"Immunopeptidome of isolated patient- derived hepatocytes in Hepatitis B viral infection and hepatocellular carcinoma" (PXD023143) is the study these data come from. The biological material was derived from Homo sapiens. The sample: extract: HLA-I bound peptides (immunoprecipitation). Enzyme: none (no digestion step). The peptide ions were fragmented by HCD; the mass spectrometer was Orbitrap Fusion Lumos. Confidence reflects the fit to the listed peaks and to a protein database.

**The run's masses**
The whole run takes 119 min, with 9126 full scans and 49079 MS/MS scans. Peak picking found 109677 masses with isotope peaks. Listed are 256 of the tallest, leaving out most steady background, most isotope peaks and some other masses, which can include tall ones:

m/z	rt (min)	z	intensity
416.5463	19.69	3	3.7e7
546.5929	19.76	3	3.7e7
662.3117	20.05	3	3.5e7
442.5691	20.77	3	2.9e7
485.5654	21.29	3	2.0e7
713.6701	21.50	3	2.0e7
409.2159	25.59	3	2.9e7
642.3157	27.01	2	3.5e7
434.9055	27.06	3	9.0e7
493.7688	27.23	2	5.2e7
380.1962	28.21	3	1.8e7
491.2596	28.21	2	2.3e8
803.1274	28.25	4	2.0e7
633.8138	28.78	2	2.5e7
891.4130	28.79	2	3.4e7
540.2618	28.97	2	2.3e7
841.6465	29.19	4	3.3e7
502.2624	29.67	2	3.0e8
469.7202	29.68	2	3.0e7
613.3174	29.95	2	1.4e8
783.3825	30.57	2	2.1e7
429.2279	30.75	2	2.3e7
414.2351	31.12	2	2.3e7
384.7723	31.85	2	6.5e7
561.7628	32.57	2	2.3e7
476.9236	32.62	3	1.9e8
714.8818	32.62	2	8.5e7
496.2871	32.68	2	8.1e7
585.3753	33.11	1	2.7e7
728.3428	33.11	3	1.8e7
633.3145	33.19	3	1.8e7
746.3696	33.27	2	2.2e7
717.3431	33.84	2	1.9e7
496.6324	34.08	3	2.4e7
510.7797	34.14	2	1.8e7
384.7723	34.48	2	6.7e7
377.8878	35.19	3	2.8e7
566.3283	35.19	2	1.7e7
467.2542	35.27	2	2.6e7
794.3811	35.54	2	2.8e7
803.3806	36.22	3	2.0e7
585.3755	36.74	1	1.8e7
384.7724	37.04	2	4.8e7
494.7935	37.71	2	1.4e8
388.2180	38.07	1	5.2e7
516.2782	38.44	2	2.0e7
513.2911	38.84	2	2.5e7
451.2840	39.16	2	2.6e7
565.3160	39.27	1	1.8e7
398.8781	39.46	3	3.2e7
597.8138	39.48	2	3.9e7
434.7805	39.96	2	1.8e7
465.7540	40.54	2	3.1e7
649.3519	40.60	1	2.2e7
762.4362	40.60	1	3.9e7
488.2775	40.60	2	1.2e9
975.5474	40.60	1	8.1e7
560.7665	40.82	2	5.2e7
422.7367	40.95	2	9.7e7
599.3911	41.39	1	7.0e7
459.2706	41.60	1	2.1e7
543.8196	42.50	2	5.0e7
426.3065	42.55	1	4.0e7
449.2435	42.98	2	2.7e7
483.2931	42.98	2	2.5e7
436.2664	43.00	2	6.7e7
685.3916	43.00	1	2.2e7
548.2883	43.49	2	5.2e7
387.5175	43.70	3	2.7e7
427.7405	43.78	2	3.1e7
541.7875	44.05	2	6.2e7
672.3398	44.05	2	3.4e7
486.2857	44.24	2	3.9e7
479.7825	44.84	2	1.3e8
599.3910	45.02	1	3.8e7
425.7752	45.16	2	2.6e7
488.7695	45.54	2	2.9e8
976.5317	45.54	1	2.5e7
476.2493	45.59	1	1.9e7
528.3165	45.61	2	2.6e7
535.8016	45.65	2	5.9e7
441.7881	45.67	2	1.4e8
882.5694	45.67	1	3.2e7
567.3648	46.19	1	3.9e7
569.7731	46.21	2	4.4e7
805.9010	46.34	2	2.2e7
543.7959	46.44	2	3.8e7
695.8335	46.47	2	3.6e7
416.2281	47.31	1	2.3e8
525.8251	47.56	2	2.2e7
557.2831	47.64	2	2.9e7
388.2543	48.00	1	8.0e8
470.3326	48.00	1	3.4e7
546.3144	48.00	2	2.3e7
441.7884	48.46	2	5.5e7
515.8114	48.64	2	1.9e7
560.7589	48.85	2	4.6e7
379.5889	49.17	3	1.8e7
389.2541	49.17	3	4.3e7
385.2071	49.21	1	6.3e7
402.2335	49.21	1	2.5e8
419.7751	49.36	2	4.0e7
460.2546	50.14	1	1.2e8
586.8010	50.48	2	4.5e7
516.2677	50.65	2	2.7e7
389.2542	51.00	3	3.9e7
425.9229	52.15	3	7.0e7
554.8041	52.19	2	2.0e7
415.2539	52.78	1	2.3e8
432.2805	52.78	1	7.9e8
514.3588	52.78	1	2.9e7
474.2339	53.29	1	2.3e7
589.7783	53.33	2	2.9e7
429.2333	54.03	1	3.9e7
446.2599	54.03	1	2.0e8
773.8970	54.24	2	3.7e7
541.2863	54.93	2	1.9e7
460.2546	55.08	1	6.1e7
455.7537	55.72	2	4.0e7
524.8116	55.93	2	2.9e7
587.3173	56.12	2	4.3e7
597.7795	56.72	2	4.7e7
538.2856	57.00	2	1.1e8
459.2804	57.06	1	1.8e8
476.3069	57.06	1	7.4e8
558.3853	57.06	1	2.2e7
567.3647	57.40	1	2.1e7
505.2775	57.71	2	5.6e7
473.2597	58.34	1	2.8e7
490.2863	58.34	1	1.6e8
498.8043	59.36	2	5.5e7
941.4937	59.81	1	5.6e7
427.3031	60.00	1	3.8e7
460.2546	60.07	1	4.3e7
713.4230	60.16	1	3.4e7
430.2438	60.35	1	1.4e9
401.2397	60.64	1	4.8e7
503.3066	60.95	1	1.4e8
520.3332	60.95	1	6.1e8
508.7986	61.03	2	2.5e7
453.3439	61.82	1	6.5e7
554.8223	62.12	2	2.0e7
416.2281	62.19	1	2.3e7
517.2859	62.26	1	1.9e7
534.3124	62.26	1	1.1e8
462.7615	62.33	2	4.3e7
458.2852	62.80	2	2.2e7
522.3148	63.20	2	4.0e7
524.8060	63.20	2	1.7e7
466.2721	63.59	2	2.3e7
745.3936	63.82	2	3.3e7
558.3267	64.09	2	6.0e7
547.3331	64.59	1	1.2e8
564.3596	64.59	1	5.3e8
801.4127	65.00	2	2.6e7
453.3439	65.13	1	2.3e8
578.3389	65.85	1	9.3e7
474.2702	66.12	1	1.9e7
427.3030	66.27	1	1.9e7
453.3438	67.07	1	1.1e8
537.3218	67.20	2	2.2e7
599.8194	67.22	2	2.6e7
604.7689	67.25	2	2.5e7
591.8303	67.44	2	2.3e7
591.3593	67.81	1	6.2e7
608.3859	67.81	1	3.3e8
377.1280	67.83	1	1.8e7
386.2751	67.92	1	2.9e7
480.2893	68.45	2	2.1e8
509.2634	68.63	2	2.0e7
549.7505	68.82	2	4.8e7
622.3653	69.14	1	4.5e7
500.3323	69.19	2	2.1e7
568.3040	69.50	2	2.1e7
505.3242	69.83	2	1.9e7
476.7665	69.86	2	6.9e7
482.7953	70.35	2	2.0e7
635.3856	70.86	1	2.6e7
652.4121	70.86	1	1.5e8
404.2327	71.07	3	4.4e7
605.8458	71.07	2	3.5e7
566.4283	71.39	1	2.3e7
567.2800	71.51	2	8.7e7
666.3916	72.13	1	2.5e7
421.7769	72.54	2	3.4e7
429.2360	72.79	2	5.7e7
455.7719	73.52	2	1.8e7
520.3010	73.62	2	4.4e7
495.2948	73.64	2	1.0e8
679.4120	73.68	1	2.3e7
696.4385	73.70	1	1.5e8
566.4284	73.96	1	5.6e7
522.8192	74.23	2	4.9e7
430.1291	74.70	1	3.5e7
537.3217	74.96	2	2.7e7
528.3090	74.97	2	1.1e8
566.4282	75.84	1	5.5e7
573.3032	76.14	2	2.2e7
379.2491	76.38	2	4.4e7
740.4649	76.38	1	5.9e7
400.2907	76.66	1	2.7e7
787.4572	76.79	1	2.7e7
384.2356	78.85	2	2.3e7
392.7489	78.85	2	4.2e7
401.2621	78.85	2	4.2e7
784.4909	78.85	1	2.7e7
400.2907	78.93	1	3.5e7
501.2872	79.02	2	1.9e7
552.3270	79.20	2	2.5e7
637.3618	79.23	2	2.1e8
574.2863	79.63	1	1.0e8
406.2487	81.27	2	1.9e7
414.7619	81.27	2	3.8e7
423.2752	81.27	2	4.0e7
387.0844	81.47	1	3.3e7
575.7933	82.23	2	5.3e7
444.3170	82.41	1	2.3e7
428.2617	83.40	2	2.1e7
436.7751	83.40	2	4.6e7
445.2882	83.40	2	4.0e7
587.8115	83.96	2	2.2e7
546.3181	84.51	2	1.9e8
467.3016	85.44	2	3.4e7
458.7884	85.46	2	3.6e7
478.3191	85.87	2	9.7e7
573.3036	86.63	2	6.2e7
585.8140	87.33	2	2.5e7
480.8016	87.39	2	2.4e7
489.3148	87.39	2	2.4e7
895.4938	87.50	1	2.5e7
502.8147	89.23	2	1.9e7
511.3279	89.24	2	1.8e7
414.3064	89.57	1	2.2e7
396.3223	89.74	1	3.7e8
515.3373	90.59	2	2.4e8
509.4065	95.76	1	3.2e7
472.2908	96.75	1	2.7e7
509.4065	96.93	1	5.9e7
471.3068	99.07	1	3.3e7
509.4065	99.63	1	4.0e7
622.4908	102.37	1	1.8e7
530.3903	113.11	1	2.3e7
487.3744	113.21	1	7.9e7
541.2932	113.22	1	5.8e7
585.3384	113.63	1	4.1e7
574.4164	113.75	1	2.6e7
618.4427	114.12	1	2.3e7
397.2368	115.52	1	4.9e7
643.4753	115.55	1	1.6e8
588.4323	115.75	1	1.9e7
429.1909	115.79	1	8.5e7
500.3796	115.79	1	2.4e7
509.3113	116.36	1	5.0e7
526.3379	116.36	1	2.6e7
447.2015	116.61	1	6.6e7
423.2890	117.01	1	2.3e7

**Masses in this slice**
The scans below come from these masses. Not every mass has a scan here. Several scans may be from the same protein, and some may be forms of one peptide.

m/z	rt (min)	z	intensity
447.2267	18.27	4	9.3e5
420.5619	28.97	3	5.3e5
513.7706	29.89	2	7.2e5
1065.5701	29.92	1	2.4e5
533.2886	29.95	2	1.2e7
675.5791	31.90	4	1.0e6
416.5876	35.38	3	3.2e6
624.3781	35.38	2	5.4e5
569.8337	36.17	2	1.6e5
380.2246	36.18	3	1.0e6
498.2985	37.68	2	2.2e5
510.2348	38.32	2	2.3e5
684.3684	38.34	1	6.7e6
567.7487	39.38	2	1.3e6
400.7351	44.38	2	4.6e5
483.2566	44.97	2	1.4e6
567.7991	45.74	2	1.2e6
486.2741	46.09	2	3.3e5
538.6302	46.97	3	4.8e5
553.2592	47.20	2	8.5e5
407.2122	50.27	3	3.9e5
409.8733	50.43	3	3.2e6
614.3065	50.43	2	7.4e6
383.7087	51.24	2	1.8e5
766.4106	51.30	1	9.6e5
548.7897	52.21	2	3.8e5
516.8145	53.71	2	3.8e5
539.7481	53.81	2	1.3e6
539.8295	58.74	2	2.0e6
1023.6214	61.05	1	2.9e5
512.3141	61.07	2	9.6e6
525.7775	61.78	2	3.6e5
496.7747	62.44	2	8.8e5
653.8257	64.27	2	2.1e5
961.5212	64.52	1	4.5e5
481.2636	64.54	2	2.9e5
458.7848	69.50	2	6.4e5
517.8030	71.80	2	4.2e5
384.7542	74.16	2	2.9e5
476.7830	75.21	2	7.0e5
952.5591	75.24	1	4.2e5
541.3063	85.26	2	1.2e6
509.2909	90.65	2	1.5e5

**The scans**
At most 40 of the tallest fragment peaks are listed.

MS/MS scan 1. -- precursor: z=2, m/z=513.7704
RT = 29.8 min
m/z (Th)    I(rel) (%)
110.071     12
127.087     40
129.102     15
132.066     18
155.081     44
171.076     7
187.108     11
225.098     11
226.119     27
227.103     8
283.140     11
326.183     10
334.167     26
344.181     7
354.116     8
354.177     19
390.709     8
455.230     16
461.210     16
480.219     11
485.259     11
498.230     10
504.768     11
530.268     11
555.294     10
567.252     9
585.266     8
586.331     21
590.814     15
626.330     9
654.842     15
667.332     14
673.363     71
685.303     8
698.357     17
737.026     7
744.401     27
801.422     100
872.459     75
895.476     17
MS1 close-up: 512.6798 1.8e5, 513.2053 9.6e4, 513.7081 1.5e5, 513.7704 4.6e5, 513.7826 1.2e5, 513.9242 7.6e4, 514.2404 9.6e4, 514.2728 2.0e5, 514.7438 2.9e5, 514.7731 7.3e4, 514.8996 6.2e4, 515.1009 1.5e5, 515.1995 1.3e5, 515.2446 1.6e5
Interpreted peaks: nothing assigned
Match: no confident match

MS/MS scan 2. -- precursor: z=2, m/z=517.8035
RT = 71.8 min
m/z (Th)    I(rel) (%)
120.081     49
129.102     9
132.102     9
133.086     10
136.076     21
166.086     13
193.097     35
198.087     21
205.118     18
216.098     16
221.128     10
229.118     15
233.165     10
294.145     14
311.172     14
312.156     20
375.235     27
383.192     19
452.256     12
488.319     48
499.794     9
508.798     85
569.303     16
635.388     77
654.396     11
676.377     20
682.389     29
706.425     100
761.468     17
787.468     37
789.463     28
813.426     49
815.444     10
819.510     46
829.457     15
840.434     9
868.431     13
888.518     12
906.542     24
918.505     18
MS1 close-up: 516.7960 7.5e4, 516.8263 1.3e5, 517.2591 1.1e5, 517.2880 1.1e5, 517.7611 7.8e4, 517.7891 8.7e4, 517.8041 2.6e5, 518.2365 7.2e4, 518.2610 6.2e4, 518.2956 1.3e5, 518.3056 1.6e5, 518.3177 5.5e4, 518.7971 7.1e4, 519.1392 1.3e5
Interpreted peaks: y_1 +L (132.102), y_3 +SR (375.235), y_4 +I (488.319), y_5 +F (635.388), y_6 +A (706.425), y_7 +I (819.510), y_8 +S (906.542), b_2 +QS (216.098), b_8(2+) (452.256), b_2-H2O (198.087), b_3-H2O (311.172), b_3-NH3 (312.156), b_4-NH3 (383.192), parent-H2O(2+) (508.798), immonium F (120.081)
Match: QSIAFISRL - 0.99
From: Transmembrane protein 33 (TMEM33, P57088)

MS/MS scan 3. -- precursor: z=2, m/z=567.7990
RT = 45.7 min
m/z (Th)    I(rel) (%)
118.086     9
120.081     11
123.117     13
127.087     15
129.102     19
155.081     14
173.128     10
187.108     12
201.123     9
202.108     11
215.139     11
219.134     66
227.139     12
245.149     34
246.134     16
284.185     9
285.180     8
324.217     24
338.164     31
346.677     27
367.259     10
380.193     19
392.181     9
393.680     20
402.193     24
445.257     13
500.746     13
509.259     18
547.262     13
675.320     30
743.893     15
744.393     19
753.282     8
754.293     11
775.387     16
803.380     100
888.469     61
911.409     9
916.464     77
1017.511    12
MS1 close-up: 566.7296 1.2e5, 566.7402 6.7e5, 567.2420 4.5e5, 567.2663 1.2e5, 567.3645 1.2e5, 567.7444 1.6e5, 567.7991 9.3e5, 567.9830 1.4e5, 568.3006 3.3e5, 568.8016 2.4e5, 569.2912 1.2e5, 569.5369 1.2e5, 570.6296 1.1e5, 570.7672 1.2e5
Interpreted peaks: y_1 +V (118.086), y_2 +T (219.134), b_4 (547.262), b_5 +Q (675.320), b_5(2+) (338.164), b_6 +Q (803.380), b_6(2+) (402.193), b_7 +I (916.464), b_8 +T (1017.511), b_8(2+) (509.259), y_2-H2O (201.123), b_6-NH3(2+) (393.680), b_8-NH3(2+) (500.746), a_6 (775.387), a_7 (888.469), int IT (215.139), immonium F (120.081)
Match: FRENQQITV - 0.90
From: Interferon regulatory factor 8 (IRF8, Q02556)

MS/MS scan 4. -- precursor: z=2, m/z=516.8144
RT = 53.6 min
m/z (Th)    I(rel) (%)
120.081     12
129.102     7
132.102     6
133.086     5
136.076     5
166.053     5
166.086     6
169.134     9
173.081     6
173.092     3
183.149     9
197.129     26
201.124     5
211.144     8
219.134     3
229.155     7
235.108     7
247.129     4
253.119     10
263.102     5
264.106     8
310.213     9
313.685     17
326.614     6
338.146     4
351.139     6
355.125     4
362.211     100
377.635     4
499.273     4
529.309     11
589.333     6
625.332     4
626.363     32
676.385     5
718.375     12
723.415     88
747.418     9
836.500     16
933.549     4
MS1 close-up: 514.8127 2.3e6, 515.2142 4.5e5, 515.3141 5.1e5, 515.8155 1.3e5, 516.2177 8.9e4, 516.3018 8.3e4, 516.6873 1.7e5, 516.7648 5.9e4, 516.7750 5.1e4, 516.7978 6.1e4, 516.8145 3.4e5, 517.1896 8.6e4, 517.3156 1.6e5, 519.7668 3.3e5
Interpreted peaks: y_1 +L (132.102), y_2 +S (219.134), y_5 +PGR (529.309), y_6 +P (626.363), y_6(2+) (313.685), y_7 +P (723.415), y_7(2+) (362.211), y_8 +L (836.500), y_9 +P (933.549), b_2 +VP (197.129), b_3 +L (310.213), y_2-H2O (201.124), a_2 (169.134), int PL-CO (183.149), int PL (211.144)
Match: VPLPPPGRSL - 0.99
From: DENN domain-containing protein 5A (DENND5A, Q6IQ26) (or a close relative)

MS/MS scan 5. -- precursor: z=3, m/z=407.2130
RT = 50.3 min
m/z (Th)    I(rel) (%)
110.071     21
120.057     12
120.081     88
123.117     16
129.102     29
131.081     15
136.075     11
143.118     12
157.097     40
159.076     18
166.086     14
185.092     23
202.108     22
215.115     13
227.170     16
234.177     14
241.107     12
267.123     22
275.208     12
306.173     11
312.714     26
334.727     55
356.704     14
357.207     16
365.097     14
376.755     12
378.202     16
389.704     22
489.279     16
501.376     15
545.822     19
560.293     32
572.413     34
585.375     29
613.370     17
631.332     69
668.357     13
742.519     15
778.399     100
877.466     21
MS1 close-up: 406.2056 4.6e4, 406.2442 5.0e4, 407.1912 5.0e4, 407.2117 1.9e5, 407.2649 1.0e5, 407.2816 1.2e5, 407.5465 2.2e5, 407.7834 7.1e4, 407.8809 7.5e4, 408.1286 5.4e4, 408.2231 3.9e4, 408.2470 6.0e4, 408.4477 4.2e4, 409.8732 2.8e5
Interpreted peaks: y_1 +F (166.086), y_4 +TRH (560.293), y_5 +A (631.332), y_6 +F (778.399), y_6(2+) (389.704), y_7 +V (877.466), y_10(3+) +PSA (378.202), b_2 +SP (185.092), a_2 (157.097), int SA-CO (131.081), int SA (159.076), immonium H (110.071), immonium F (120.081)
Match: SPSAVFATRHF - 0.99
From: Selenoprotein N (SELENON, Q9NZV5)

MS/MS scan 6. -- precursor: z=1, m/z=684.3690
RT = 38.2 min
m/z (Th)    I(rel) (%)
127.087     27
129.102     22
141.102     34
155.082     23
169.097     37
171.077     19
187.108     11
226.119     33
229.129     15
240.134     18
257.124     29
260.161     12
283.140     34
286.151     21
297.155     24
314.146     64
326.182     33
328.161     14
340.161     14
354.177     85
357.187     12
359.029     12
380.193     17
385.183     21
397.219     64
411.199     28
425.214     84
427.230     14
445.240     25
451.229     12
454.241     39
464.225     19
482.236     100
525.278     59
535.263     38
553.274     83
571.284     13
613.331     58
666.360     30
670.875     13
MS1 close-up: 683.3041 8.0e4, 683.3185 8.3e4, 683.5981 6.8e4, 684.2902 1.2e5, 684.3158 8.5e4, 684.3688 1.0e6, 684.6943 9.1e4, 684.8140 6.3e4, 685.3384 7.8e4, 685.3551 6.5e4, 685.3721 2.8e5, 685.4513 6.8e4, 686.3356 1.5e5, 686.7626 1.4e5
Interpreted peaks: y_3 +GAL (260.161), y_6 +GGA (445.240), y_8 +PA (613.331), b_2 +AP (169.097), b_3 +A (240.134), b_4 +G (297.155), b_5 +G (354.177), b_6 +A (425.214), b_7 +G (482.236), b_8 +A (553.274), b_7-H2O (464.225), b_8-H2O (535.263), a_2 (141.102), a_5 (326.182), a_6 (397.219), a_7 (454.241), a_8 (525.278), parent-H2O (666.360), int PAG (226.119), int AGGA (257.124), int PAGG (283.140), int PAGGAG (411.199)
Match: APAGGAGAL - 0.99
From: Immediate early response gene 5-like protein (IER5L, Q5T953)

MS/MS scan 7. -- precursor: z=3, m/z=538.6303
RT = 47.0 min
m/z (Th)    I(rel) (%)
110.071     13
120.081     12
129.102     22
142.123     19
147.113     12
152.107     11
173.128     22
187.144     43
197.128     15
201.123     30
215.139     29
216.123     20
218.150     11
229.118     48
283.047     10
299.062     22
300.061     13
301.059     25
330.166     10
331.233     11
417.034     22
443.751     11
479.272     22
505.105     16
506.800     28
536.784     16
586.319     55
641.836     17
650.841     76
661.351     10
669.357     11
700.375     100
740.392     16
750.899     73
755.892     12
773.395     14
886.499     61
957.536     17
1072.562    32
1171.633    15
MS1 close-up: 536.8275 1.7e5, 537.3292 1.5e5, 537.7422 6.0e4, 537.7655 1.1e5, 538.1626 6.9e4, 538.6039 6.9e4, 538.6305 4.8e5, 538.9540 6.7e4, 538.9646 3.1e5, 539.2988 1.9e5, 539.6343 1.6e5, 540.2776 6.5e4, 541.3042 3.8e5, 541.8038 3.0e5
Interpreted peaks: y_1 +K (147.113), y_2 +A (218.150), y_3 +L (331.233), y_6 +SQD (661.351), y_8 +PK (886.499), y_8(2+) (443.751), y_9 +A (957.536), y_9(2+) (479.272), y_10 +D (1072.562), y_10(2+) (536.784), y_11 +V (1171.633), y_11(2+) (586.319), y_12(2+) +E (650.841), y_13(2+) +V (700.375), y_14(2+) +T (750.899), b_2 +LT (215.139), y_1-H2O (129.102), y_2-NH3 (201.123), y_12-H2O(2+) (641.836), b_2-H2O (197.128), a_2 (187.144), int VE (229.118), int TVE (330.166), int PKSQDL (669.357)
Match: LTVEVDAPKSQDLAK - 0.99
From: Keratin, type I cytoskeletal 18 (KRT18, P05783) (or a close relative)

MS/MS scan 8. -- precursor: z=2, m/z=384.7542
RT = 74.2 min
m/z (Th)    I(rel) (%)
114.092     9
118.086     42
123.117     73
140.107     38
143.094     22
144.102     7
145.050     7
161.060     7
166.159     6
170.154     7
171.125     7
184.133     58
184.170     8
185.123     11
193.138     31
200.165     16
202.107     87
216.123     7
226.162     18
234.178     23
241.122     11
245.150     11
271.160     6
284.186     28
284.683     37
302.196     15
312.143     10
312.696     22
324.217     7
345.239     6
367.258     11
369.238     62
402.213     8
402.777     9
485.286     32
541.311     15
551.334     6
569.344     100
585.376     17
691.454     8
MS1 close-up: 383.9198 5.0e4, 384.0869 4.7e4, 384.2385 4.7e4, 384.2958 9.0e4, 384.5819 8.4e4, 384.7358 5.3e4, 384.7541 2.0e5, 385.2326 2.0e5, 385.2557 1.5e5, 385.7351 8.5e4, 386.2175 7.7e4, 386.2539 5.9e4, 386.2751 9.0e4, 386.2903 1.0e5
Interpreted peaks: nothing assigned
Match: not identified

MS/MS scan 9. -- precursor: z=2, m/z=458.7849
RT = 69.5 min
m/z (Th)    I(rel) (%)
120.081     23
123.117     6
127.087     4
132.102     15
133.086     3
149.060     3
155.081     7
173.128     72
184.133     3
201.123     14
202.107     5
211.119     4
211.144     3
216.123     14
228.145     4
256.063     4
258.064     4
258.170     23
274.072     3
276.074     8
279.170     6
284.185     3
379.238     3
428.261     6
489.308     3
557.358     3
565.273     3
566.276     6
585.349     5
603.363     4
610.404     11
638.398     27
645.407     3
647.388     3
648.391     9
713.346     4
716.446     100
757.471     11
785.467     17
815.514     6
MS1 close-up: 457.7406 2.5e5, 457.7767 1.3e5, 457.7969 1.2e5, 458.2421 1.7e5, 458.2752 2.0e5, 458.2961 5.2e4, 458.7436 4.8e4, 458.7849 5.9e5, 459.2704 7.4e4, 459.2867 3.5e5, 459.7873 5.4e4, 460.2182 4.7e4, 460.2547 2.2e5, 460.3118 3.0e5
Interpreted peaks: y_1 +L (132.102), y_2 +F (279.170), y_4 +PL (489.308), y_5 +R (645.407), y_6 +A (716.446), y_7 +V (815.514), b_2 +TV (201.123), b_4 +AR (428.261), b_6 +PL (638.398), b_7 +F (785.467), a_2 (173.128), a_6 (610.404), a_7 (757.471), int PL (211.144), int AR (228.145), immonium F (120.081)
Match: TVARPLFL - 0.99
From: Lysosomal alpha-glucosidase (GAA, P10253)

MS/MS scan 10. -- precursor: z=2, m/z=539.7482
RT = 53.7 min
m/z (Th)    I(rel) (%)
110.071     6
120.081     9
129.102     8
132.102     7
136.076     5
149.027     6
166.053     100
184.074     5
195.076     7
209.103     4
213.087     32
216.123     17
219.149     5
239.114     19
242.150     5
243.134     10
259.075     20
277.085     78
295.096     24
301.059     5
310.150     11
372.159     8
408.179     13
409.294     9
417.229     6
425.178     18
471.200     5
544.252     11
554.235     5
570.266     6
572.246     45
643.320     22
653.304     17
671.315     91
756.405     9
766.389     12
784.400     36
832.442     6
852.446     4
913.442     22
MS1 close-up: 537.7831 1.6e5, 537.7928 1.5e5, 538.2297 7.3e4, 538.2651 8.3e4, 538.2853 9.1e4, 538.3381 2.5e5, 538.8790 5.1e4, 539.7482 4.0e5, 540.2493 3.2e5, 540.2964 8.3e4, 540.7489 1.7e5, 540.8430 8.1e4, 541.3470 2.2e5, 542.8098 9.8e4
Interpreted peaks: y_1 +M(+15.99) (166.053), y_2 +E (295.096), y_3 +L (408.179), b_2 +TH (239.114), b_3 +A (310.150), b_4 +D (425.178), b_5 +F (572.246), b_6 +V (671.315), b_7 +L (784.400), b_8 +E (913.442), y_2-H2O (277.085), b_5-H2O (554.235), b_6-H2O (653.304), b_7-H2O (766.389), a_5 (544.252), a_6 (643.320), a_7 (756.405), int HA (209.103), int LE (243.134), int HADF (471.200), immonium H (110.071), immonium F (120.081)
Match: THADFVLEM(+15.99) - 0.99
From: Neurolysin, mitochondrial (NLN, Q9BYT8)

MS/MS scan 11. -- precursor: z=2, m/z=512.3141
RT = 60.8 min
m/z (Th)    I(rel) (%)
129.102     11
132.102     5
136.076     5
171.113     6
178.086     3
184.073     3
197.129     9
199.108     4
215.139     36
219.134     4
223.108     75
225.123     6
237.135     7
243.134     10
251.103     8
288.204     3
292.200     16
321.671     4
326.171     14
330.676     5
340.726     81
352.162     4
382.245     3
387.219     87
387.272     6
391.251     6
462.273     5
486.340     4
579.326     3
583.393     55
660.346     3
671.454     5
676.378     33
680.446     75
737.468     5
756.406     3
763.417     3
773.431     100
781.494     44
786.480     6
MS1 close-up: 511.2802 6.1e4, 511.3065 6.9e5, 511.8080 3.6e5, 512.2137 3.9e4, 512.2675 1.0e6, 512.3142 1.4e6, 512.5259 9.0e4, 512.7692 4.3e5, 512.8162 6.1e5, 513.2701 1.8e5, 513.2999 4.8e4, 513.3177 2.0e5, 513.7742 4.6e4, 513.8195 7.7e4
Interpreted peaks: y_2 +LR (288.204), y_3 +V (387.272), y_4 +V (486.340), y_5 +P (583.393), y_5(2+) (292.200), y_6 +P (680.446), y_6(2+) (340.726), y_7 +T (781.494), y_7(2+) (391.251), b_2 +EI (243.134), y_7-H2O(2+) (382.245), b_2-H2O (225.123), b_3-H2O (326.171), a_2 (215.139), int TP-CO (171.113), int PV (197.129), int TP (199.108)
Match: EITPPVVLR - 0.99
From: Nucleophosmin (NPM1, P06748)

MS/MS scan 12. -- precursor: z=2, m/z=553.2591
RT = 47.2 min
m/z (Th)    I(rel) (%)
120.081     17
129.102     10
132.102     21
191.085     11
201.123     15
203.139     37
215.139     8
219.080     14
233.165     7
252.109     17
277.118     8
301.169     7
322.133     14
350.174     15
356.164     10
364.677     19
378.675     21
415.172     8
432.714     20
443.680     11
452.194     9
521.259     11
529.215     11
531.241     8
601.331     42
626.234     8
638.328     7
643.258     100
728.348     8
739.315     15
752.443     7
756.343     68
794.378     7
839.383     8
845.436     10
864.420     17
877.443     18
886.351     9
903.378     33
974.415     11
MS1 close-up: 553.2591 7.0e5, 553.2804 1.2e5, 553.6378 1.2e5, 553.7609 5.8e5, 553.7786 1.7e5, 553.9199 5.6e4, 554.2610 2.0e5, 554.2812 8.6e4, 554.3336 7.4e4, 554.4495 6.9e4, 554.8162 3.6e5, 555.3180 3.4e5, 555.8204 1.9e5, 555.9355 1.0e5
Interpreted peaks: y_1 +L (132.102), y_2 +A (203.139), y_3 +M(+15.99) (350.174), b_2 +NH (252.109), b_3 +Y (415.172), b_4 +N (529.215), b_5 +N (643.258), b_5(2+) (322.133), b_6 +I (756.343), b_6(2+) (378.675), b_7 +M(+15.99) (903.378), b_7(2+) (452.194), b_8 +A (974.415), b_5-NH3 (626.234), b_6-NH3 (739.315), b_7-CH4SO (839.383), b_7-NH3 (886.351), b_7-NH3(2+) (443.680), a_6 (728.348), parent-CH4SO(2+) (521.259), int M(+15.99)A-CO (191.085), int M(+15.99)A (219.080)
Match: NHYNNIM(+15.99)AL - 0.99
From: DNA damage-binding protein 1 (DDB1, Q16531)

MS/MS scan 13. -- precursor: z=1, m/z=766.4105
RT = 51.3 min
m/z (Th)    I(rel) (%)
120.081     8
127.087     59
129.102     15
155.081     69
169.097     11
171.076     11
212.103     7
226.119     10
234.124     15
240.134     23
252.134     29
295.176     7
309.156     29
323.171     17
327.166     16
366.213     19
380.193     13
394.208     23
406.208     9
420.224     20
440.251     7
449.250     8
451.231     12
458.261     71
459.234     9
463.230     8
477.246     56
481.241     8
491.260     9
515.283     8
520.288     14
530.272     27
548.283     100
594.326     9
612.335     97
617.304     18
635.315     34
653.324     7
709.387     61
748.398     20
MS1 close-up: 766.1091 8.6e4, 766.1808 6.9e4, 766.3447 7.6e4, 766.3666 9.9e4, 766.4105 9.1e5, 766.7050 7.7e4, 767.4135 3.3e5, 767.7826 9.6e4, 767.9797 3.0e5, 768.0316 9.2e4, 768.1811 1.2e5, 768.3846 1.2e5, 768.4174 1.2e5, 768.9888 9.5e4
Interpreted peaks: y_5 (458.261), y_6 +G (515.283), y_7 +P (612.335), y_8 +P (709.387), b_2 +GP (155.081), b_3 +P (252.134), b_4 +G (309.156), b_5 +P (406.208), b_6 +A (477.246), b_7 +A (548.283), b_8 +S (635.315), y_5-H2O (440.251), y_7-H2O (594.326), b_6-H2O (459.234), b_7-H2O (530.272), b_8-H2O (617.304), a_2 (127.087), a_6 (449.250), a_7 (520.288), parent-H2O (748.398), int PA (169.097), int GPA (226.119), int PAA (240.134), int PGPA (323.171), int PAAS (327.166), int PGPAA (394.208), int PPGPA (420.224), int PGPAAS (481.241), int PPGPAA (491.260)
Match: GPPGPAASL - 0.99
From: ADP-ribosylation factor-binding protein GGA2 (GGA2, Q9UJY4)

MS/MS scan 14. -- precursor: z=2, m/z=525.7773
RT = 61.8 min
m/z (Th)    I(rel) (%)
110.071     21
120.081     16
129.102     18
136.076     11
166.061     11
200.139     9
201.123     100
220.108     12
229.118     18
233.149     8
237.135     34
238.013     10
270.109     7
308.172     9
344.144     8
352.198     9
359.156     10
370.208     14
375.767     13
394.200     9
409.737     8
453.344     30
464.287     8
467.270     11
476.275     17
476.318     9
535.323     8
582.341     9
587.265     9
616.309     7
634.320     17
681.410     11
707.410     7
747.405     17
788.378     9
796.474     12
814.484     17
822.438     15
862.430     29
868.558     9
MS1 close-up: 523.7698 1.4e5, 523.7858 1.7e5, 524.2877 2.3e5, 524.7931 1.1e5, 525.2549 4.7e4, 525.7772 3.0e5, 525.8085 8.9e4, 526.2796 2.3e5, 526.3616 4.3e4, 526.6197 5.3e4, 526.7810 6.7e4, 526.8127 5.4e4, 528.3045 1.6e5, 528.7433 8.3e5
Interpreted peaks: y_4 (464.287), y_5 +A (535.323), y_7 +TA (707.410), y_8 +D (822.438), b_2 +DI (229.118), b_3 +D (344.144), b_6 +TAA (587.265), b_8 +KF (862.430), a_2 (201.123), int DTAA (359.156), immonium F (120.081)
Match: DIDTAAKFIG - 0.99
From: ATP synthase F(0) complex subunit C1, mitochondrial (ATP5MC1, P05496) (or a close relative)
Looks chimeric with: VHAFLIHTL (2+, m/z 525.81): y_2 (233.149), b_2 (237.135), b_3 (308.172), y_3 (370.208), b_6 (681.410), y_7 (814.484)

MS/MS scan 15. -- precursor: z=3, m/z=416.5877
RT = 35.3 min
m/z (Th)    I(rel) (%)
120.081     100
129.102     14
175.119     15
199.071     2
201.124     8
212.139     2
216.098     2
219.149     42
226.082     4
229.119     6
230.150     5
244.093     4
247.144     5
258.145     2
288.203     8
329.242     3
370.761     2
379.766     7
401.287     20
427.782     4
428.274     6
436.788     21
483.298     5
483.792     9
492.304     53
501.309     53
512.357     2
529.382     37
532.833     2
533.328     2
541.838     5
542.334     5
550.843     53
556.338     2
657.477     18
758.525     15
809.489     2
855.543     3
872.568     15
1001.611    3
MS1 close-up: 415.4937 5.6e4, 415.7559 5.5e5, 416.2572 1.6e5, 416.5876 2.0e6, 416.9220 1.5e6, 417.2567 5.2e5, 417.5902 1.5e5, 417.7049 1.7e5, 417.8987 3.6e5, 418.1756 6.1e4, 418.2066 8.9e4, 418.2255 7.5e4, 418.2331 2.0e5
Interpreted peaks: y_1 +R (175.119), y_2 +L (288.203), y_3 +L (401.287), y_4 +K (529.382), y_5 +K (657.477), y_5(2+) (329.242), y_6 +T (758.525), y_6(2+) (379.766), y_7 +N (872.568), y_7(2+) (436.788), y_8 +E (1001.611), y_8(2+) (501.309), y_9(2+) +V (550.843), b_2 +FV (247.144), y_4-NH3 (512.357), y_6-H2O(2+) (370.761), y_7-NH3 (855.543), y_7-H2O(2+) (427.782), y_7-NH3(2+) (428.274), y_8-H2O(2+) (492.304), y_9-H2O(2+) (541.838), y_9-NH3(2+) (542.334), a_2 (219.149), int VE-CO (201.124), int TK-H2O (212.139), int NT (216.098), int EN-H2O (226.082), int VE (229.119), int TK (230.150), int EN (244.093), immonium F (120.081)
Match: FVENTKKLLR - 0.99
From: Cytochrome P450 3A4 (CYP3A4, P08684) (or a close relative)

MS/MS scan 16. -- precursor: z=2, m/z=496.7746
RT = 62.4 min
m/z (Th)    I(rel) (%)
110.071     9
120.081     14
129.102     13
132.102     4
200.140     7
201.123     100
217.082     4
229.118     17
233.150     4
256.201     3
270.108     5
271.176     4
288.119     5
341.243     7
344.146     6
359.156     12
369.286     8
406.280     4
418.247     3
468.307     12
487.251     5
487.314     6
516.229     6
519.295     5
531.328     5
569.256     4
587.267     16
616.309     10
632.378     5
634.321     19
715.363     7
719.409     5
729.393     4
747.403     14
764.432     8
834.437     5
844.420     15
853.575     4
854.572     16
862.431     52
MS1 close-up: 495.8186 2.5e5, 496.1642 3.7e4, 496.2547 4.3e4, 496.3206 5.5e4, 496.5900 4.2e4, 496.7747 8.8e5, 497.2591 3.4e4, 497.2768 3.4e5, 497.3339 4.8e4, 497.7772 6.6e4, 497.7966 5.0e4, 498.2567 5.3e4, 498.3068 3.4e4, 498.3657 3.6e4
Against scan 14, this peptide measures about 58.01 Da lighter. The peaks in common include scan 14's b_2, b_3, b_6 and b_8. Moved by the same mass: that scan's y_4 to 406.280 (y_3 here), y_8 to 764.432 (y_7 here).
Interpreted peaks: y_3 +KFI-(-0.98) (406.280), y_7 (764.432), b_2 +DI (229.118), b_3 +D (344.146), b_5 +TA (516.229), b_6 +A (587.267), b_7 +K (715.363), b_8 +F (862.431), y_5-NH3 (531.328), y_6-NH3 (632.378), y_7-NH3 (747.403), b_6-H2O (569.256), b_8-H2O (844.420), a_2 (201.123), a_8 (834.437), int AK (200.140), int DT (217.082), int DTA-H2O (270.108), int AAK (271.176), int DTA (288.119), int DTAA (359.156), int AAKF (418.247), immonium F (120.081)
Match: DIDTAAKFI-(-0.98) - 0.99
From: ATP synthase F(0) complex subunit C1, mitochondrial (ATP5MC1, P05496) (or a close relative)

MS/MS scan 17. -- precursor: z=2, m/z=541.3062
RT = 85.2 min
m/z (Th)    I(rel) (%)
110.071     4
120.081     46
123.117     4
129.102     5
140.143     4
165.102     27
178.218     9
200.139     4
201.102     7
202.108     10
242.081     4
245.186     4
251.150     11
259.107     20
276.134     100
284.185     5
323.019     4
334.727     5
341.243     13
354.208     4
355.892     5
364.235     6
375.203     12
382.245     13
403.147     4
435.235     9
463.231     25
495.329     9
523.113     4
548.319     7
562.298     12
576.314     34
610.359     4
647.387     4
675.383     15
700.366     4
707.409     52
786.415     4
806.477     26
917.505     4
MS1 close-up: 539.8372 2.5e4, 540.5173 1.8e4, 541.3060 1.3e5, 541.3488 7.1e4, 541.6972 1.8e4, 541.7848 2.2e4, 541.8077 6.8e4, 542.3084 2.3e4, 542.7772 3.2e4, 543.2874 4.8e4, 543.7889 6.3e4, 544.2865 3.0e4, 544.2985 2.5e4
Interpreted peaks: y_2 +LL (245.186), y_3 +H (382.245), y_5 +LD (610.359), y_6 +P (707.409), y_6(2+) (354.208), y_7 +V (806.477), b_2 +QF (276.134), b_3 +V (375.203), b_6 +PLD (700.366), y_3-H2O (364.235), b_2-NH3 (259.107), int HL (251.150), int PLDH (463.231), int PLDHL (576.314), immonium H (110.071), immonium F (120.081)
Match: QFVPLDHLL - 0.75 or none of these - 0.25

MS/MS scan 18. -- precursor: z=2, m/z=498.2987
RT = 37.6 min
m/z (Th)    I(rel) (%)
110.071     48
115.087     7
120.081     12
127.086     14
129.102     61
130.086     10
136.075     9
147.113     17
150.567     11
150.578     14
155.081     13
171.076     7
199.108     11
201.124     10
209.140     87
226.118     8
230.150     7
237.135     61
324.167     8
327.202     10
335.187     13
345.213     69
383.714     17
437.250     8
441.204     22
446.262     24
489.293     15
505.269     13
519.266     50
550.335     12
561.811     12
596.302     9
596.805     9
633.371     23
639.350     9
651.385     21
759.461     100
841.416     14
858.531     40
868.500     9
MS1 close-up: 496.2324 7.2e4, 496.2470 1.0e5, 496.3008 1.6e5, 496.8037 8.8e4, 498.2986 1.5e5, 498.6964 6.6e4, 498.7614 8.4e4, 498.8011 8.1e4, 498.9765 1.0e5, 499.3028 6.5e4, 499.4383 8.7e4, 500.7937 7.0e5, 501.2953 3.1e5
Interpreted peaks: y_1 +K (147.113), y_3 +PT (345.213), y_4 +T (446.262), y_7 +SLI (759.461), y_8 +V (858.531), b_2 +HV (237.135), b_3 +S (324.167), b_4 +L (437.250), b_5 +I (550.335), b_6 +T (651.385), y_1-H2O (129.102), y_1-NH3 (130.086), y_2-H2O (230.150), y_3-H2O (327.202), b_6-H2O (633.371), a_2 (209.140), parent-H2O(2+) (489.293), int TP (199.108), int SL (201.124), immonium H (110.071)
Match: HVSLITPTK - 0.99
From: AN1-type zinc finger protein 3 (ZFAND3, Q9H8U3)

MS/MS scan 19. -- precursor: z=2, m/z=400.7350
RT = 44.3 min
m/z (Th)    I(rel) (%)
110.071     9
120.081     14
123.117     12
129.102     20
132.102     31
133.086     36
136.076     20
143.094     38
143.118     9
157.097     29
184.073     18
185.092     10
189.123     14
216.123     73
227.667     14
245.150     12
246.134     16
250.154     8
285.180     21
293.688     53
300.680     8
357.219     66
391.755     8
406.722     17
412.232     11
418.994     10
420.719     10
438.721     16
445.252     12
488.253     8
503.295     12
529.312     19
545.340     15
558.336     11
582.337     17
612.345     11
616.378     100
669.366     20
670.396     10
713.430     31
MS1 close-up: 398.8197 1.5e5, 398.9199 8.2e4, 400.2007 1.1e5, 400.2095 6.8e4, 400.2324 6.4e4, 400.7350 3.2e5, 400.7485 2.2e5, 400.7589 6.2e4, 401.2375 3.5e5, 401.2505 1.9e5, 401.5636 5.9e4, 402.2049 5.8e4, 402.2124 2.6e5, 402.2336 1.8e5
Interpreted peaks: y_1 +L (132.102), y_2 +G (189.123), y_5 +RLS (545.340), y_6 +A (616.378), y_7 +P (713.430), y_7(2+) (357.219), b_2 +SP (185.092), b_4 +AR (412.232), b_6 +LS (612.345), b_7 +G (669.366), a_2 (157.097), int PARLSG (582.337)
Match: SPARLSGL - 0.90
From: Fas-activated serine/threonine kinase (FASTK, Q14296)

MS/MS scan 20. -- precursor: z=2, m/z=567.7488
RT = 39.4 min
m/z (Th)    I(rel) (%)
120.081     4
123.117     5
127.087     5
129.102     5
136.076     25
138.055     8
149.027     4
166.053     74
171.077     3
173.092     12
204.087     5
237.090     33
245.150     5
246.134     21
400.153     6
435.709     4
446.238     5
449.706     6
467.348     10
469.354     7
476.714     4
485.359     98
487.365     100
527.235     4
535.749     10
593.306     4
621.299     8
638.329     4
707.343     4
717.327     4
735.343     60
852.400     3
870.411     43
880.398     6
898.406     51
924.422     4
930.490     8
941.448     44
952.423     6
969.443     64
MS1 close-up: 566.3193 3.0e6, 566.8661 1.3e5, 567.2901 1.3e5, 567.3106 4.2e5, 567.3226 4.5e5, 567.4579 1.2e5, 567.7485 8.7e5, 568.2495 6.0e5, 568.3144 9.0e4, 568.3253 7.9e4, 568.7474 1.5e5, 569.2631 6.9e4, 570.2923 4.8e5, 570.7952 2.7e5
Interpreted peaks: y_1 +M(+15.99) (166.053), y_2 +A (237.090), y_3 +Y (400.153), b_5 (621.299), b_6 +N (735.343), b_7 +Y (898.406), b_7(2+) (449.706), b_8 +A (969.443), y_2-CH4SO (173.092), b_6-H2O (717.327), b_7-H2O (880.398), b_8-NH3 (952.423), b_8-NH3(2+) (476.714), a_5 (593.306), a_6 (707.343), a_7 (870.411), a_8 (941.448), parent-CH4SO(2+) (535.749), immonium F (120.081), immonium Y (136.076)
Match: ERTSFNYAM(+15.99) - 0.99
From: NAD(P)H dehydrogenase [quinone] 1 (NQO1, P15559)

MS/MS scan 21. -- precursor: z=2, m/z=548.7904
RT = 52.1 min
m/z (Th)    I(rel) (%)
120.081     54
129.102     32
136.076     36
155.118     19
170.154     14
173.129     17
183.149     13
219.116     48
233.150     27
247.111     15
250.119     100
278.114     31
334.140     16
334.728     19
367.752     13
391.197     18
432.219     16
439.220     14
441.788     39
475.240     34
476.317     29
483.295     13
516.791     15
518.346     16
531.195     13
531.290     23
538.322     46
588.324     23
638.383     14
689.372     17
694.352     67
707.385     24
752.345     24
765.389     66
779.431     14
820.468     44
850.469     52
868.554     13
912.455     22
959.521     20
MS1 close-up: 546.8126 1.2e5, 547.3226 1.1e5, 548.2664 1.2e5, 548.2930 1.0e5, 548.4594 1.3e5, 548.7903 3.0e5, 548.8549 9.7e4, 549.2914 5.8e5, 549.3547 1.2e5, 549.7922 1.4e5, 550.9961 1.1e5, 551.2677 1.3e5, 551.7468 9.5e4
Interpreted peaks: y_3 +YEK (439.220), y_6 +NLL (779.431), y_7 +A (850.469), b_2 +M(+15.99)V (247.111), y_1-H2O (129.102), a_2 (219.116), parent-CH4SO(2+) (516.791), immonium Y (136.076)
Match: M(+15.99)VANLLYEK - 0.90
From: Proteasome subunit beta type-3 (PSMB3, P49720)
Looks chimeric with: NYLSHHLTI (2+, m/z 549.29): y_2 (233.150), b_2 (278.114), b_3 (391.197), y_4 (483.295), y_6 (707.385), b_6 (752.345), y_7 (820.468)

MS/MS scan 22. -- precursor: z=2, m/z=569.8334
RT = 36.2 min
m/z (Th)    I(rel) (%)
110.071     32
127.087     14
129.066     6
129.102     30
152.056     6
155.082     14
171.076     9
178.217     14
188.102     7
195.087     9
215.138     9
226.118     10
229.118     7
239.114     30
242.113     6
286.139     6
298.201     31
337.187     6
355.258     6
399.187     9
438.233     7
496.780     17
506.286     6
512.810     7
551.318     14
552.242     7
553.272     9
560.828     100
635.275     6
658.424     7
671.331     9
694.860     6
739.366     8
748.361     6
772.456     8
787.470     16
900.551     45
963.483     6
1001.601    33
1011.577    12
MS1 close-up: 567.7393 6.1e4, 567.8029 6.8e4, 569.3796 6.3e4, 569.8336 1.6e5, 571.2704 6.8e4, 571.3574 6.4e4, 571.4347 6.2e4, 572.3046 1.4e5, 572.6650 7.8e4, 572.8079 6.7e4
Interpreted peaks: y_5 (658.424), y_6 +E (787.470), y_7 +I (900.551), y_8 +T (1001.601), b_2 +HT (239.114), b_8(2+) (496.780), y_1-H2O (129.102), parent-H2O(2+) (560.828), int TI (215.138), immonium H (110.071)
Match: HTIEILREK - 0.99
From: Cystathionine beta-synthase (CBS, P35520)

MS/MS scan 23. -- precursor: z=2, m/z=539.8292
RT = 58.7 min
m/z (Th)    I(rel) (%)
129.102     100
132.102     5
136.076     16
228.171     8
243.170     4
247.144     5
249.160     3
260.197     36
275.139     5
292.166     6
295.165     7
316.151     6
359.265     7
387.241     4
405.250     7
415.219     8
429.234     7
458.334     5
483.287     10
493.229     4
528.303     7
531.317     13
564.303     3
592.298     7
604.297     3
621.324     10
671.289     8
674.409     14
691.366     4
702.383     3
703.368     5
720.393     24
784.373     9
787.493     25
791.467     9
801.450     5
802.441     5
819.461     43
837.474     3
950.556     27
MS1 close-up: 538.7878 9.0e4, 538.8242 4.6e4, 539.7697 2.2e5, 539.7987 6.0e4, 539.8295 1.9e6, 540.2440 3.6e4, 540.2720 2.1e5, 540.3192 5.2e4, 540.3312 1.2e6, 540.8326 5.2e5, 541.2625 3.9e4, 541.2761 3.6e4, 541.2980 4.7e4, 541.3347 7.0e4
Interpreted peaks: y_1 +L (132.102), y_2 +K (260.197), y_3 +V (359.265), y_4 +V (458.334), y_6 +TD (674.409), y_7 +I (787.493), y_8 +Y (950.556), b_2 +KY (292.166), b_3 +I (405.250), b_5 +TD (621.324), b_6 +V (720.393), b_7 +V (819.461), y_2-NH3 (243.170), b_2-NH3 (275.139), b_3-H2O (387.241), b_5-NH3 (604.297), b_6-H2O (702.383), b_6-NH3 (703.368), b_7-H2O (801.450), b_7-NH3 (802.441), a_7 (791.467), parent-NH3(2+) (531.317), int VK (228.171), int TDV (316.151), int TDVV (415.219), int ITDV (429.234), int YITD (493.229), immonium Y (136.076)
Match: KYITDVVKL - 0.99
From: Small subunit processome component 20 homolog (UTP20, O75691)

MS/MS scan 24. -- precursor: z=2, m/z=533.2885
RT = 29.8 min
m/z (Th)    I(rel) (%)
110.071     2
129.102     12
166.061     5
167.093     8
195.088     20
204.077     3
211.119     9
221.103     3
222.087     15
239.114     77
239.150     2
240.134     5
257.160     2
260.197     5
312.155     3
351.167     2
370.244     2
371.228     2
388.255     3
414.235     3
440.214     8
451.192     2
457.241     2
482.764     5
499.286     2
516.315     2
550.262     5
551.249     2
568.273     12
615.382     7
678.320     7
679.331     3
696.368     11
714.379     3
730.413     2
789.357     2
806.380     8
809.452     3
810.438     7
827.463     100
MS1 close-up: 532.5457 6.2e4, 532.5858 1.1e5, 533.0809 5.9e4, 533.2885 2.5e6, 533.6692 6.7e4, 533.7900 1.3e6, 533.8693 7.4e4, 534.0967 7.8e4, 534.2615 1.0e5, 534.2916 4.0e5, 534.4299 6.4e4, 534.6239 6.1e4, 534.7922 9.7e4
Interpreted peaks: y_2 +KL (260.197), y_3 +Q (388.255), y_4 +Q (516.315), y_5 +V (615.382), y_6 +D (730.413), y_7 +P (827.463), y_7(2+) (414.235), y_8(2+) +H (482.764), b_2 +TH (239.114), b_4 +PD (451.192), b_5 +V (550.262), b_6 +Q (678.320), b_7 +Q (806.380), y_3-H2O (370.244), y_3-NH3 (371.228), y_4-NH3 (499.286), y_7-H2O (809.452), y_7-NH3 (810.438), b_2-H2O (221.103), b_7-NH3 (789.357), a_2 (211.119), int QK (257.160), int PDV (312.155), int PDVQ (440.214), int PDVQQ (568.273), int PDVQQK (696.368), immonium H (110.071)
Match: THPDVQQKL - 0.99
From: Cytochrome P450 3A4 (CYP3A4, P08684) (or a close relative)

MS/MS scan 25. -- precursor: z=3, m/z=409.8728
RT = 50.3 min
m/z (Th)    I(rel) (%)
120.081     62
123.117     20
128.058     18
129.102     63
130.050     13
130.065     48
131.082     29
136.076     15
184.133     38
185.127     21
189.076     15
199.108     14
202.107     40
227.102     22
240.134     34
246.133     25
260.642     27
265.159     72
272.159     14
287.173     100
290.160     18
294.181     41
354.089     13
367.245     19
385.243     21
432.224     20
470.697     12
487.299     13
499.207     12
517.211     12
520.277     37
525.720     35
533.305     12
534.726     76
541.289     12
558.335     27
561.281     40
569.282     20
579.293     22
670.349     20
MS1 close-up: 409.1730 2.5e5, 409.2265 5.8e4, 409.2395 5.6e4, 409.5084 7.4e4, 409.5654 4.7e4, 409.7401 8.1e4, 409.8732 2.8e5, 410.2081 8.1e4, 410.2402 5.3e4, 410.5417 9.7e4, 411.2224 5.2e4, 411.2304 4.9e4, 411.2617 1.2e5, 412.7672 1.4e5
Interpreted peaks: y_2 +KF (294.181), y_4 +PE (520.277), y_4(2+) (260.642), b_4 (579.293), b_4-H2O (561.281), immonium F (120.081), immonium Y (136.076)
Match: KYWTEPEKF - 0.90
From: Cytochrome P450 3A4 (CYP3A4, P08684) (or a close relative)

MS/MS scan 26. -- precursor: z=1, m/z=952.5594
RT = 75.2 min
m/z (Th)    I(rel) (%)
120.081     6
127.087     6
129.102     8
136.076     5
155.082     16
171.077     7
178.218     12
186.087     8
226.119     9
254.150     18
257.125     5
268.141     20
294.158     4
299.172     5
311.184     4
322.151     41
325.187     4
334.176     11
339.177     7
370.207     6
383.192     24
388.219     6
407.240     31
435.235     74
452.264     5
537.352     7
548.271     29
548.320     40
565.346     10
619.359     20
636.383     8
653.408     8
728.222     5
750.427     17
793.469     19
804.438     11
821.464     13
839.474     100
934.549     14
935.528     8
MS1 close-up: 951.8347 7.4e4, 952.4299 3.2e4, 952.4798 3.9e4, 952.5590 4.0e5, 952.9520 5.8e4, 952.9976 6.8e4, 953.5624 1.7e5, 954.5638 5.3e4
Interpreted peaks: y_4 (388.219), b_2 +(-17.03)-QR (268.141), b_3 +A (339.177), b_4 +L (452.264), b_5 +L (565.346), b_6 +A (636.383), b_7 +N (750.427), b_8 +A (821.464), y_3-H2O (299.172), y_4-H2O (370.207), b_4-NH3 (435.235), b_5-NH3 (548.320), b_6-NH3 (619.359), b_8-NH3 (804.438), a_3 (311.184), a_5 (537.352), a_8 (793.469), parent-H2O (934.549), parent-NH3 (935.528), int ANA (257.125)
Match: (-17.03)-QRALLANAL - 0.99
From: Transmembrane protein 33 (TMEM33, P57088)

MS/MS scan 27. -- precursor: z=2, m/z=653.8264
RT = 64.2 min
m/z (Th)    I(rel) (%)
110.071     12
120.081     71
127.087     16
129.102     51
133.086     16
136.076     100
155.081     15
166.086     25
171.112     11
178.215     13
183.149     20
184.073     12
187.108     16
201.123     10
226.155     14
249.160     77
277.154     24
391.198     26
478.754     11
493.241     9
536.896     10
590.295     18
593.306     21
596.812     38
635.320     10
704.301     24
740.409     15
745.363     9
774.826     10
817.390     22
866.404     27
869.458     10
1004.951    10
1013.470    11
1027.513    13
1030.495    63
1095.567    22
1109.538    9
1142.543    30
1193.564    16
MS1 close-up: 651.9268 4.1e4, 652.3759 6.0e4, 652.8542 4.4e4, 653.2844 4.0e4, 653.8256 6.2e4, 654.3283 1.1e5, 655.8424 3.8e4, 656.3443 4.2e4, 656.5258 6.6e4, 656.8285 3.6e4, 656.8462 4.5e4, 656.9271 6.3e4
Interpreted peaks: y_1 +F (166.086), y_6 (704.301), y_7 +L (817.390), y_9 +NV (1030.495), y_10 +Y (1193.564), b_2 +LY (277.154), b_3 +N (391.198), b_6 +VLH (740.409), b_7 +E (869.458), b_9 +GT (1027.513), y_9-NH3 (1013.470), a_2 (249.160), immonium H (110.071), immonium F (120.081), immonium Y (136.076)
Match: LYNVLHEGTNF - 0.99
From: Scaffold protein ILK (ILK, Q13418)

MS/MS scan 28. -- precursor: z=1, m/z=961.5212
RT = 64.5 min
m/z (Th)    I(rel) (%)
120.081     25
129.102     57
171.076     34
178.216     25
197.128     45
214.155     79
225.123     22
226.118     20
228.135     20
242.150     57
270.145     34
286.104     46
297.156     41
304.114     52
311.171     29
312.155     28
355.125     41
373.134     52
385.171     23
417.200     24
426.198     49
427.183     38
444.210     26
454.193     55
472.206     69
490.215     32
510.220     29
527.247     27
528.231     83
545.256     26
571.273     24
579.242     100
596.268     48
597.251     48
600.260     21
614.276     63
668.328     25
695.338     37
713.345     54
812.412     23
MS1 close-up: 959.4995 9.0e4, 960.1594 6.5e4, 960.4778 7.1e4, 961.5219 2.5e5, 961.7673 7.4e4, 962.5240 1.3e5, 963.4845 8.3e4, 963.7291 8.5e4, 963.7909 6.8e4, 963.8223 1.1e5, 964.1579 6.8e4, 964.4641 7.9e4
Interpreted peaks: b_2 +QI (242.150), b_4 +SD (444.210), b_5 +T (545.256), b_4-H2O (426.198), b_4-NH3 (427.183), b_5-H2O (527.247), b_5-NH3 (528.231), b_6-H2O (614.276), b_7-H2O (713.345), b_8-H2O (812.412), a_2 (214.155), int SDT-H2O (286.104), int SDT (304.114), int ISDT (417.200)
Match: QISDTSVVL - 0.90
From: Keratin, type II cytoskeletal 8 (KRT8, P05787) (or a close relative)

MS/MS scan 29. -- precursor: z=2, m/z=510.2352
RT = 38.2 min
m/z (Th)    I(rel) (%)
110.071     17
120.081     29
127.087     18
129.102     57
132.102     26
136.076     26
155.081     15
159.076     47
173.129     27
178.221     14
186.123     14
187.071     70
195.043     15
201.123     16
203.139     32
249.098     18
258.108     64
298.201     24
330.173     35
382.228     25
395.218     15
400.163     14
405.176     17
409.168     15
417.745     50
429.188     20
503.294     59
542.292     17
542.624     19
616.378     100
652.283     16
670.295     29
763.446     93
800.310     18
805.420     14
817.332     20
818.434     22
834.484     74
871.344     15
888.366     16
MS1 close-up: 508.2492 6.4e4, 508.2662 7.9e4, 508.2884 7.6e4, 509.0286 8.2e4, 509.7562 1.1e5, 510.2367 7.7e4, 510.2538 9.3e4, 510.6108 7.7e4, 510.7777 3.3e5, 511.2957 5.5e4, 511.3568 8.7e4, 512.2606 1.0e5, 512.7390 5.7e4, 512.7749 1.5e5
Interpreted peaks: y_1 +L (132.102), y_2 +A (203.139), b_3 +QHY (429.188), b_6 +PSG (670.295), b_7 +M(+15.99) (817.332), b_7(2+) (409.168), b_8 +A (888.366), b_2-NH3 (249.098), b_6-H2O (652.283), b_7-NH3 (800.310), b_7-H2O(2+) (400.163), b_8-NH3 (871.344), int YPSG (405.176), immonium H (110.071), immonium Y (136.076)
Match: QHYPSGM(+15.99)AL - 0.99
From: B-cell CLL/lymphoma 9-like protein (BCL9L, Q86UU0)

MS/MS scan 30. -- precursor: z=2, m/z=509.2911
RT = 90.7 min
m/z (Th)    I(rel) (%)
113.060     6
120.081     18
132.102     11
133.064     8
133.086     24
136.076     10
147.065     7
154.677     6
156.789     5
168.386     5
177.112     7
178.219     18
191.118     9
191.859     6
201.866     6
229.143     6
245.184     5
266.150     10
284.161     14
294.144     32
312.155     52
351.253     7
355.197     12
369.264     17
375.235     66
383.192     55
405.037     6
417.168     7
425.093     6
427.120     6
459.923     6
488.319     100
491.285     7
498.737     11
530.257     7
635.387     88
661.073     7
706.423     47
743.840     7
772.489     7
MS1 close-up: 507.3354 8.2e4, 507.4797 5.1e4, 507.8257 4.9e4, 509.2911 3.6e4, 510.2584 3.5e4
Against scan 2, the neutral mass is about 17.02 Da lighter. The peaks in common include that scan's y_1, y_3, y_4, y_5 and y_6.
Interpreted peaks: y_1 +L (132.102), y_3 +SR (375.235), y_4 +I (488.319), y_5 +F (635.387), y_6 +A (706.423), b_3 +(-17.03)-QSI (312.155), b_4 +A (383.192), b_5 +F (530.257), b_3-H2O (294.144), a_3 (284.161), a_4 (355.197), immonium F (120.081)
Match: (-17.03)-QSIAFISRL - 0.99
From: Transmembrane protein 33 (TMEM33, P57088)

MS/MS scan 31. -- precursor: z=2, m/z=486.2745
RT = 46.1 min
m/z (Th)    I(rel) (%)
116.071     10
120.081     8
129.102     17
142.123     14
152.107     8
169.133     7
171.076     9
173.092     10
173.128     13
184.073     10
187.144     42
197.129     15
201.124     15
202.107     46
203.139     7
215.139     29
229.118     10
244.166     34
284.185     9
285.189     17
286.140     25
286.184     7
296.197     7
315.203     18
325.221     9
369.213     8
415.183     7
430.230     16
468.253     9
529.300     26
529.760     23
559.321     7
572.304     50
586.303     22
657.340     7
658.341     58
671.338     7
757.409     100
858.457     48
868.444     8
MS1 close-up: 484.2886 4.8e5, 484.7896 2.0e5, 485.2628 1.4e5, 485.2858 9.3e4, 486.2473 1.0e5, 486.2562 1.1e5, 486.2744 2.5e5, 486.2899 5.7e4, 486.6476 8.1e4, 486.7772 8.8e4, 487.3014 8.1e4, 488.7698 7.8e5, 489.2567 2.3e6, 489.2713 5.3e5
Against scan 7, the neutral mass is about 642.33 Da lighter. Shared peaks include that scan's b_2. Shifted by that mass: scan 7's y_8 to 244.166 (y_2 here), y_9 to 315.203 (y_3 here), y_10 to 430.230 (y_4 here), y_11 to 529.300 (y_5 here).
Interpreted peaks: y_2 +PK (244.166), y_3 +A (315.203), y_4 +D (430.230), y_5 +V (529.300), y_6 +E (658.341), y_7 +V (757.409), y_8 +T (858.457), b_2 +LT (215.139), b_6 (657.340), y_1-H2O (129.102), b_2-H2O (197.129), b_3-H2O (296.197), a_2 (187.144), int TV-CO (173.128), int TV (201.124), int VE (229.118), int VDA (286.140), int EVDA (415.183)
Match: LTVEVDAPK - 0.99
From: Keratin, type I cytoskeletal 18 (KRT18, P05783) (or a close relative)

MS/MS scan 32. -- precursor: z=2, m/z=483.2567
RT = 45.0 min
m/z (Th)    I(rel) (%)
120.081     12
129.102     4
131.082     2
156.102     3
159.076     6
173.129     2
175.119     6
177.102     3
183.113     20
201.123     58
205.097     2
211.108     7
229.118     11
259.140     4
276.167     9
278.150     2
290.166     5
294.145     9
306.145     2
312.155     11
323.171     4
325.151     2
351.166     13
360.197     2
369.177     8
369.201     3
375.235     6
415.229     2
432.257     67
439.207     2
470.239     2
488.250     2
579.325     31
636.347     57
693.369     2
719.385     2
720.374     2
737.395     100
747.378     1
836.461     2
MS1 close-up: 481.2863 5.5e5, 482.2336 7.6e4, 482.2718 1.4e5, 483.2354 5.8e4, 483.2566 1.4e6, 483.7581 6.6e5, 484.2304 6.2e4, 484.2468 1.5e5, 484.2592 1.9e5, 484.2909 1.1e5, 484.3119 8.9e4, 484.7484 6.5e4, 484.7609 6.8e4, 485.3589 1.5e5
Interpreted peaks: y_3 +RSL (375.235), y_5 +NF (636.347), y_6 +T (737.395), y_6(2+) (369.201), y_7 +V (836.461), b_2 +EV (229.118), b_6 (747.378), y_6-H2O (719.385), y_6-NH3 (720.374), y_6-H2O(2+) (360.197), b_2-H2O (211.108), b_3-H2O (312.155), a_2 (201.123), immonium F (120.081)
Match: EVTNFRSL - 0.95
From: T cell receptor alpha variable 36/delta variable 7 (TRAV36DV7, A0A075B6V5)

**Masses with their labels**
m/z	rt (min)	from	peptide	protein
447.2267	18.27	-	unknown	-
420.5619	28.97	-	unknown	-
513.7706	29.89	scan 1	unknown	-
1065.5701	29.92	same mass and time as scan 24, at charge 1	THPDVQQKL	CYP3A4 (or a close relative)
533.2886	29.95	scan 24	THPDVQQKL	CYP3A4 (or a close relative)
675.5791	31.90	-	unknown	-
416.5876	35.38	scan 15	FVENTKKLLR	CYP3A4 (or a close relative)
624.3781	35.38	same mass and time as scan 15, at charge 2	FVENTKKLLR	CYP3A4 (or a close relative)
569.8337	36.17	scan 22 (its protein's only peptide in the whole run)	HTIEILREK	CBS (rests on one peptide)
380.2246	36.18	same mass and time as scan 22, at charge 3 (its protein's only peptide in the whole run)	HTIEILREK	CBS (rests on one peptide)
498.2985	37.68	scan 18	HVSLITPTK	ZFAND3
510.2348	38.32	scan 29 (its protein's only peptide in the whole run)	QHYPSGM(+15.99)AL	BCL9L (rests on one peptide)
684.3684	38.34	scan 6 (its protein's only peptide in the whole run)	APAGGAGAL	IER5L (rests on one peptide)
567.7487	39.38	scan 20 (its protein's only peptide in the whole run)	ERTSFNYAM(+15.99)	NQO1 (rests on one peptide)
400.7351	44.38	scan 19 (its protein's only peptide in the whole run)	SPARLSGL	FASTK (rests on one peptide)
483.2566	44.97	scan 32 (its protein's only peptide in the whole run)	EVTNFRSL	TRAV36DV7 (rests on one peptide)
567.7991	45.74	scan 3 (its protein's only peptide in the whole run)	FRENQQITV	IRF8 (rests on one peptide)
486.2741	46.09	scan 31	LTVEVDAPK	KRT18 (or a close relative)
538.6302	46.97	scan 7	LTVEVDAPKSQDLAK	KRT18 (or a close relative)
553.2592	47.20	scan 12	NHYNNIM(+15.99)AL	DDB1
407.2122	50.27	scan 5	SPSAVFATRHF	SELENON
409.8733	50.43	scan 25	KYWTEPEKF	CYP3A4 (or a close relative)
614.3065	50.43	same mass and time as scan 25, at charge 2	KYWTEPEKF	CYP3A4 (or a close relative)
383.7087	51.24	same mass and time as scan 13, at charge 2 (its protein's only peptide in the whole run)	GPPGPAASL	GGA2 (rests on one peptide)
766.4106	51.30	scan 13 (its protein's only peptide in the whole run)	GPPGPAASL	GGA2 (rests on one peptide)
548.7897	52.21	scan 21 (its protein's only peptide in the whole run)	M(+15.99)VANLLYEK	PSMB3 (rests on one peptide)
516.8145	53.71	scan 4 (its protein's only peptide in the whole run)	VPLPPPGRSL	DENND5A (or a close relative) (rests on one peptide)
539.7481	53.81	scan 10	THADFVLEM(+15.99)	NLN
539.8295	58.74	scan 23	KYITDVVKL	UTP20
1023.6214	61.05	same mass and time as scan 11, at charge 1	EITPPVVLR	NPM1
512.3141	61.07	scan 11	EITPPVVLR	NPM1
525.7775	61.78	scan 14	DIDTAAKFIG	ATP5MC1 (or a close relative)
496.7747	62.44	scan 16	DIDTAAKFI-(-0.98)	ATP5MC1 (or a close relative)
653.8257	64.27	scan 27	LYNVLHEGTNF	ILK
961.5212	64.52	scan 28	QISDTSVVL	KRT8 (or a close relative)
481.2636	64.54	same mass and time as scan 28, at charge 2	QISDTSVVL	KRT8 (or a close relative)
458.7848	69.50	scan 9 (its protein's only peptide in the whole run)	TVARPLFL	GAA (rests on one peptide)
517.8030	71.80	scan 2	QSIAFISRL	TMEM33
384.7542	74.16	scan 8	unknown	-
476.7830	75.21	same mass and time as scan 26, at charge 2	(-17.03)-QRALLANAL	TMEM33
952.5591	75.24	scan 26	(-17.03)-QRALLANAL	TMEM33
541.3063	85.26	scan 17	QFVPLDHLL (uncertain)	-
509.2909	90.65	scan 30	(-17.03)-QSIAFISRL	TMEM33

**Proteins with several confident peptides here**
- Scans 2, 26 and 30: 2 peptides of Transmembrane protein 33 (TMEM33, P57088). These scans cover residues 56-64 and 234-242 of its 247 residues.
- Scans 7 and 31: 2 peptides of Keratin, type I cytoskeletal 18 (KRT18, P05783). These scans cover residues 233-247 of its 430 residues.
- Scans 14 and 16: 2 peptides of ATP synthase F(0) complex subunit C1, mitochondrial (ATP5MC1, P05496). These scans cover residues 62-71 of its 136 residues. Each could also come from a close relative.
- Scans 15, 24 and 25: 3 peptides of Cytochrome P450 3A4 (CYP3A4, P08684). These scans cover residues 203-212, 323-331 and 406-414 of its 503 residues. Each could also come from a close relative.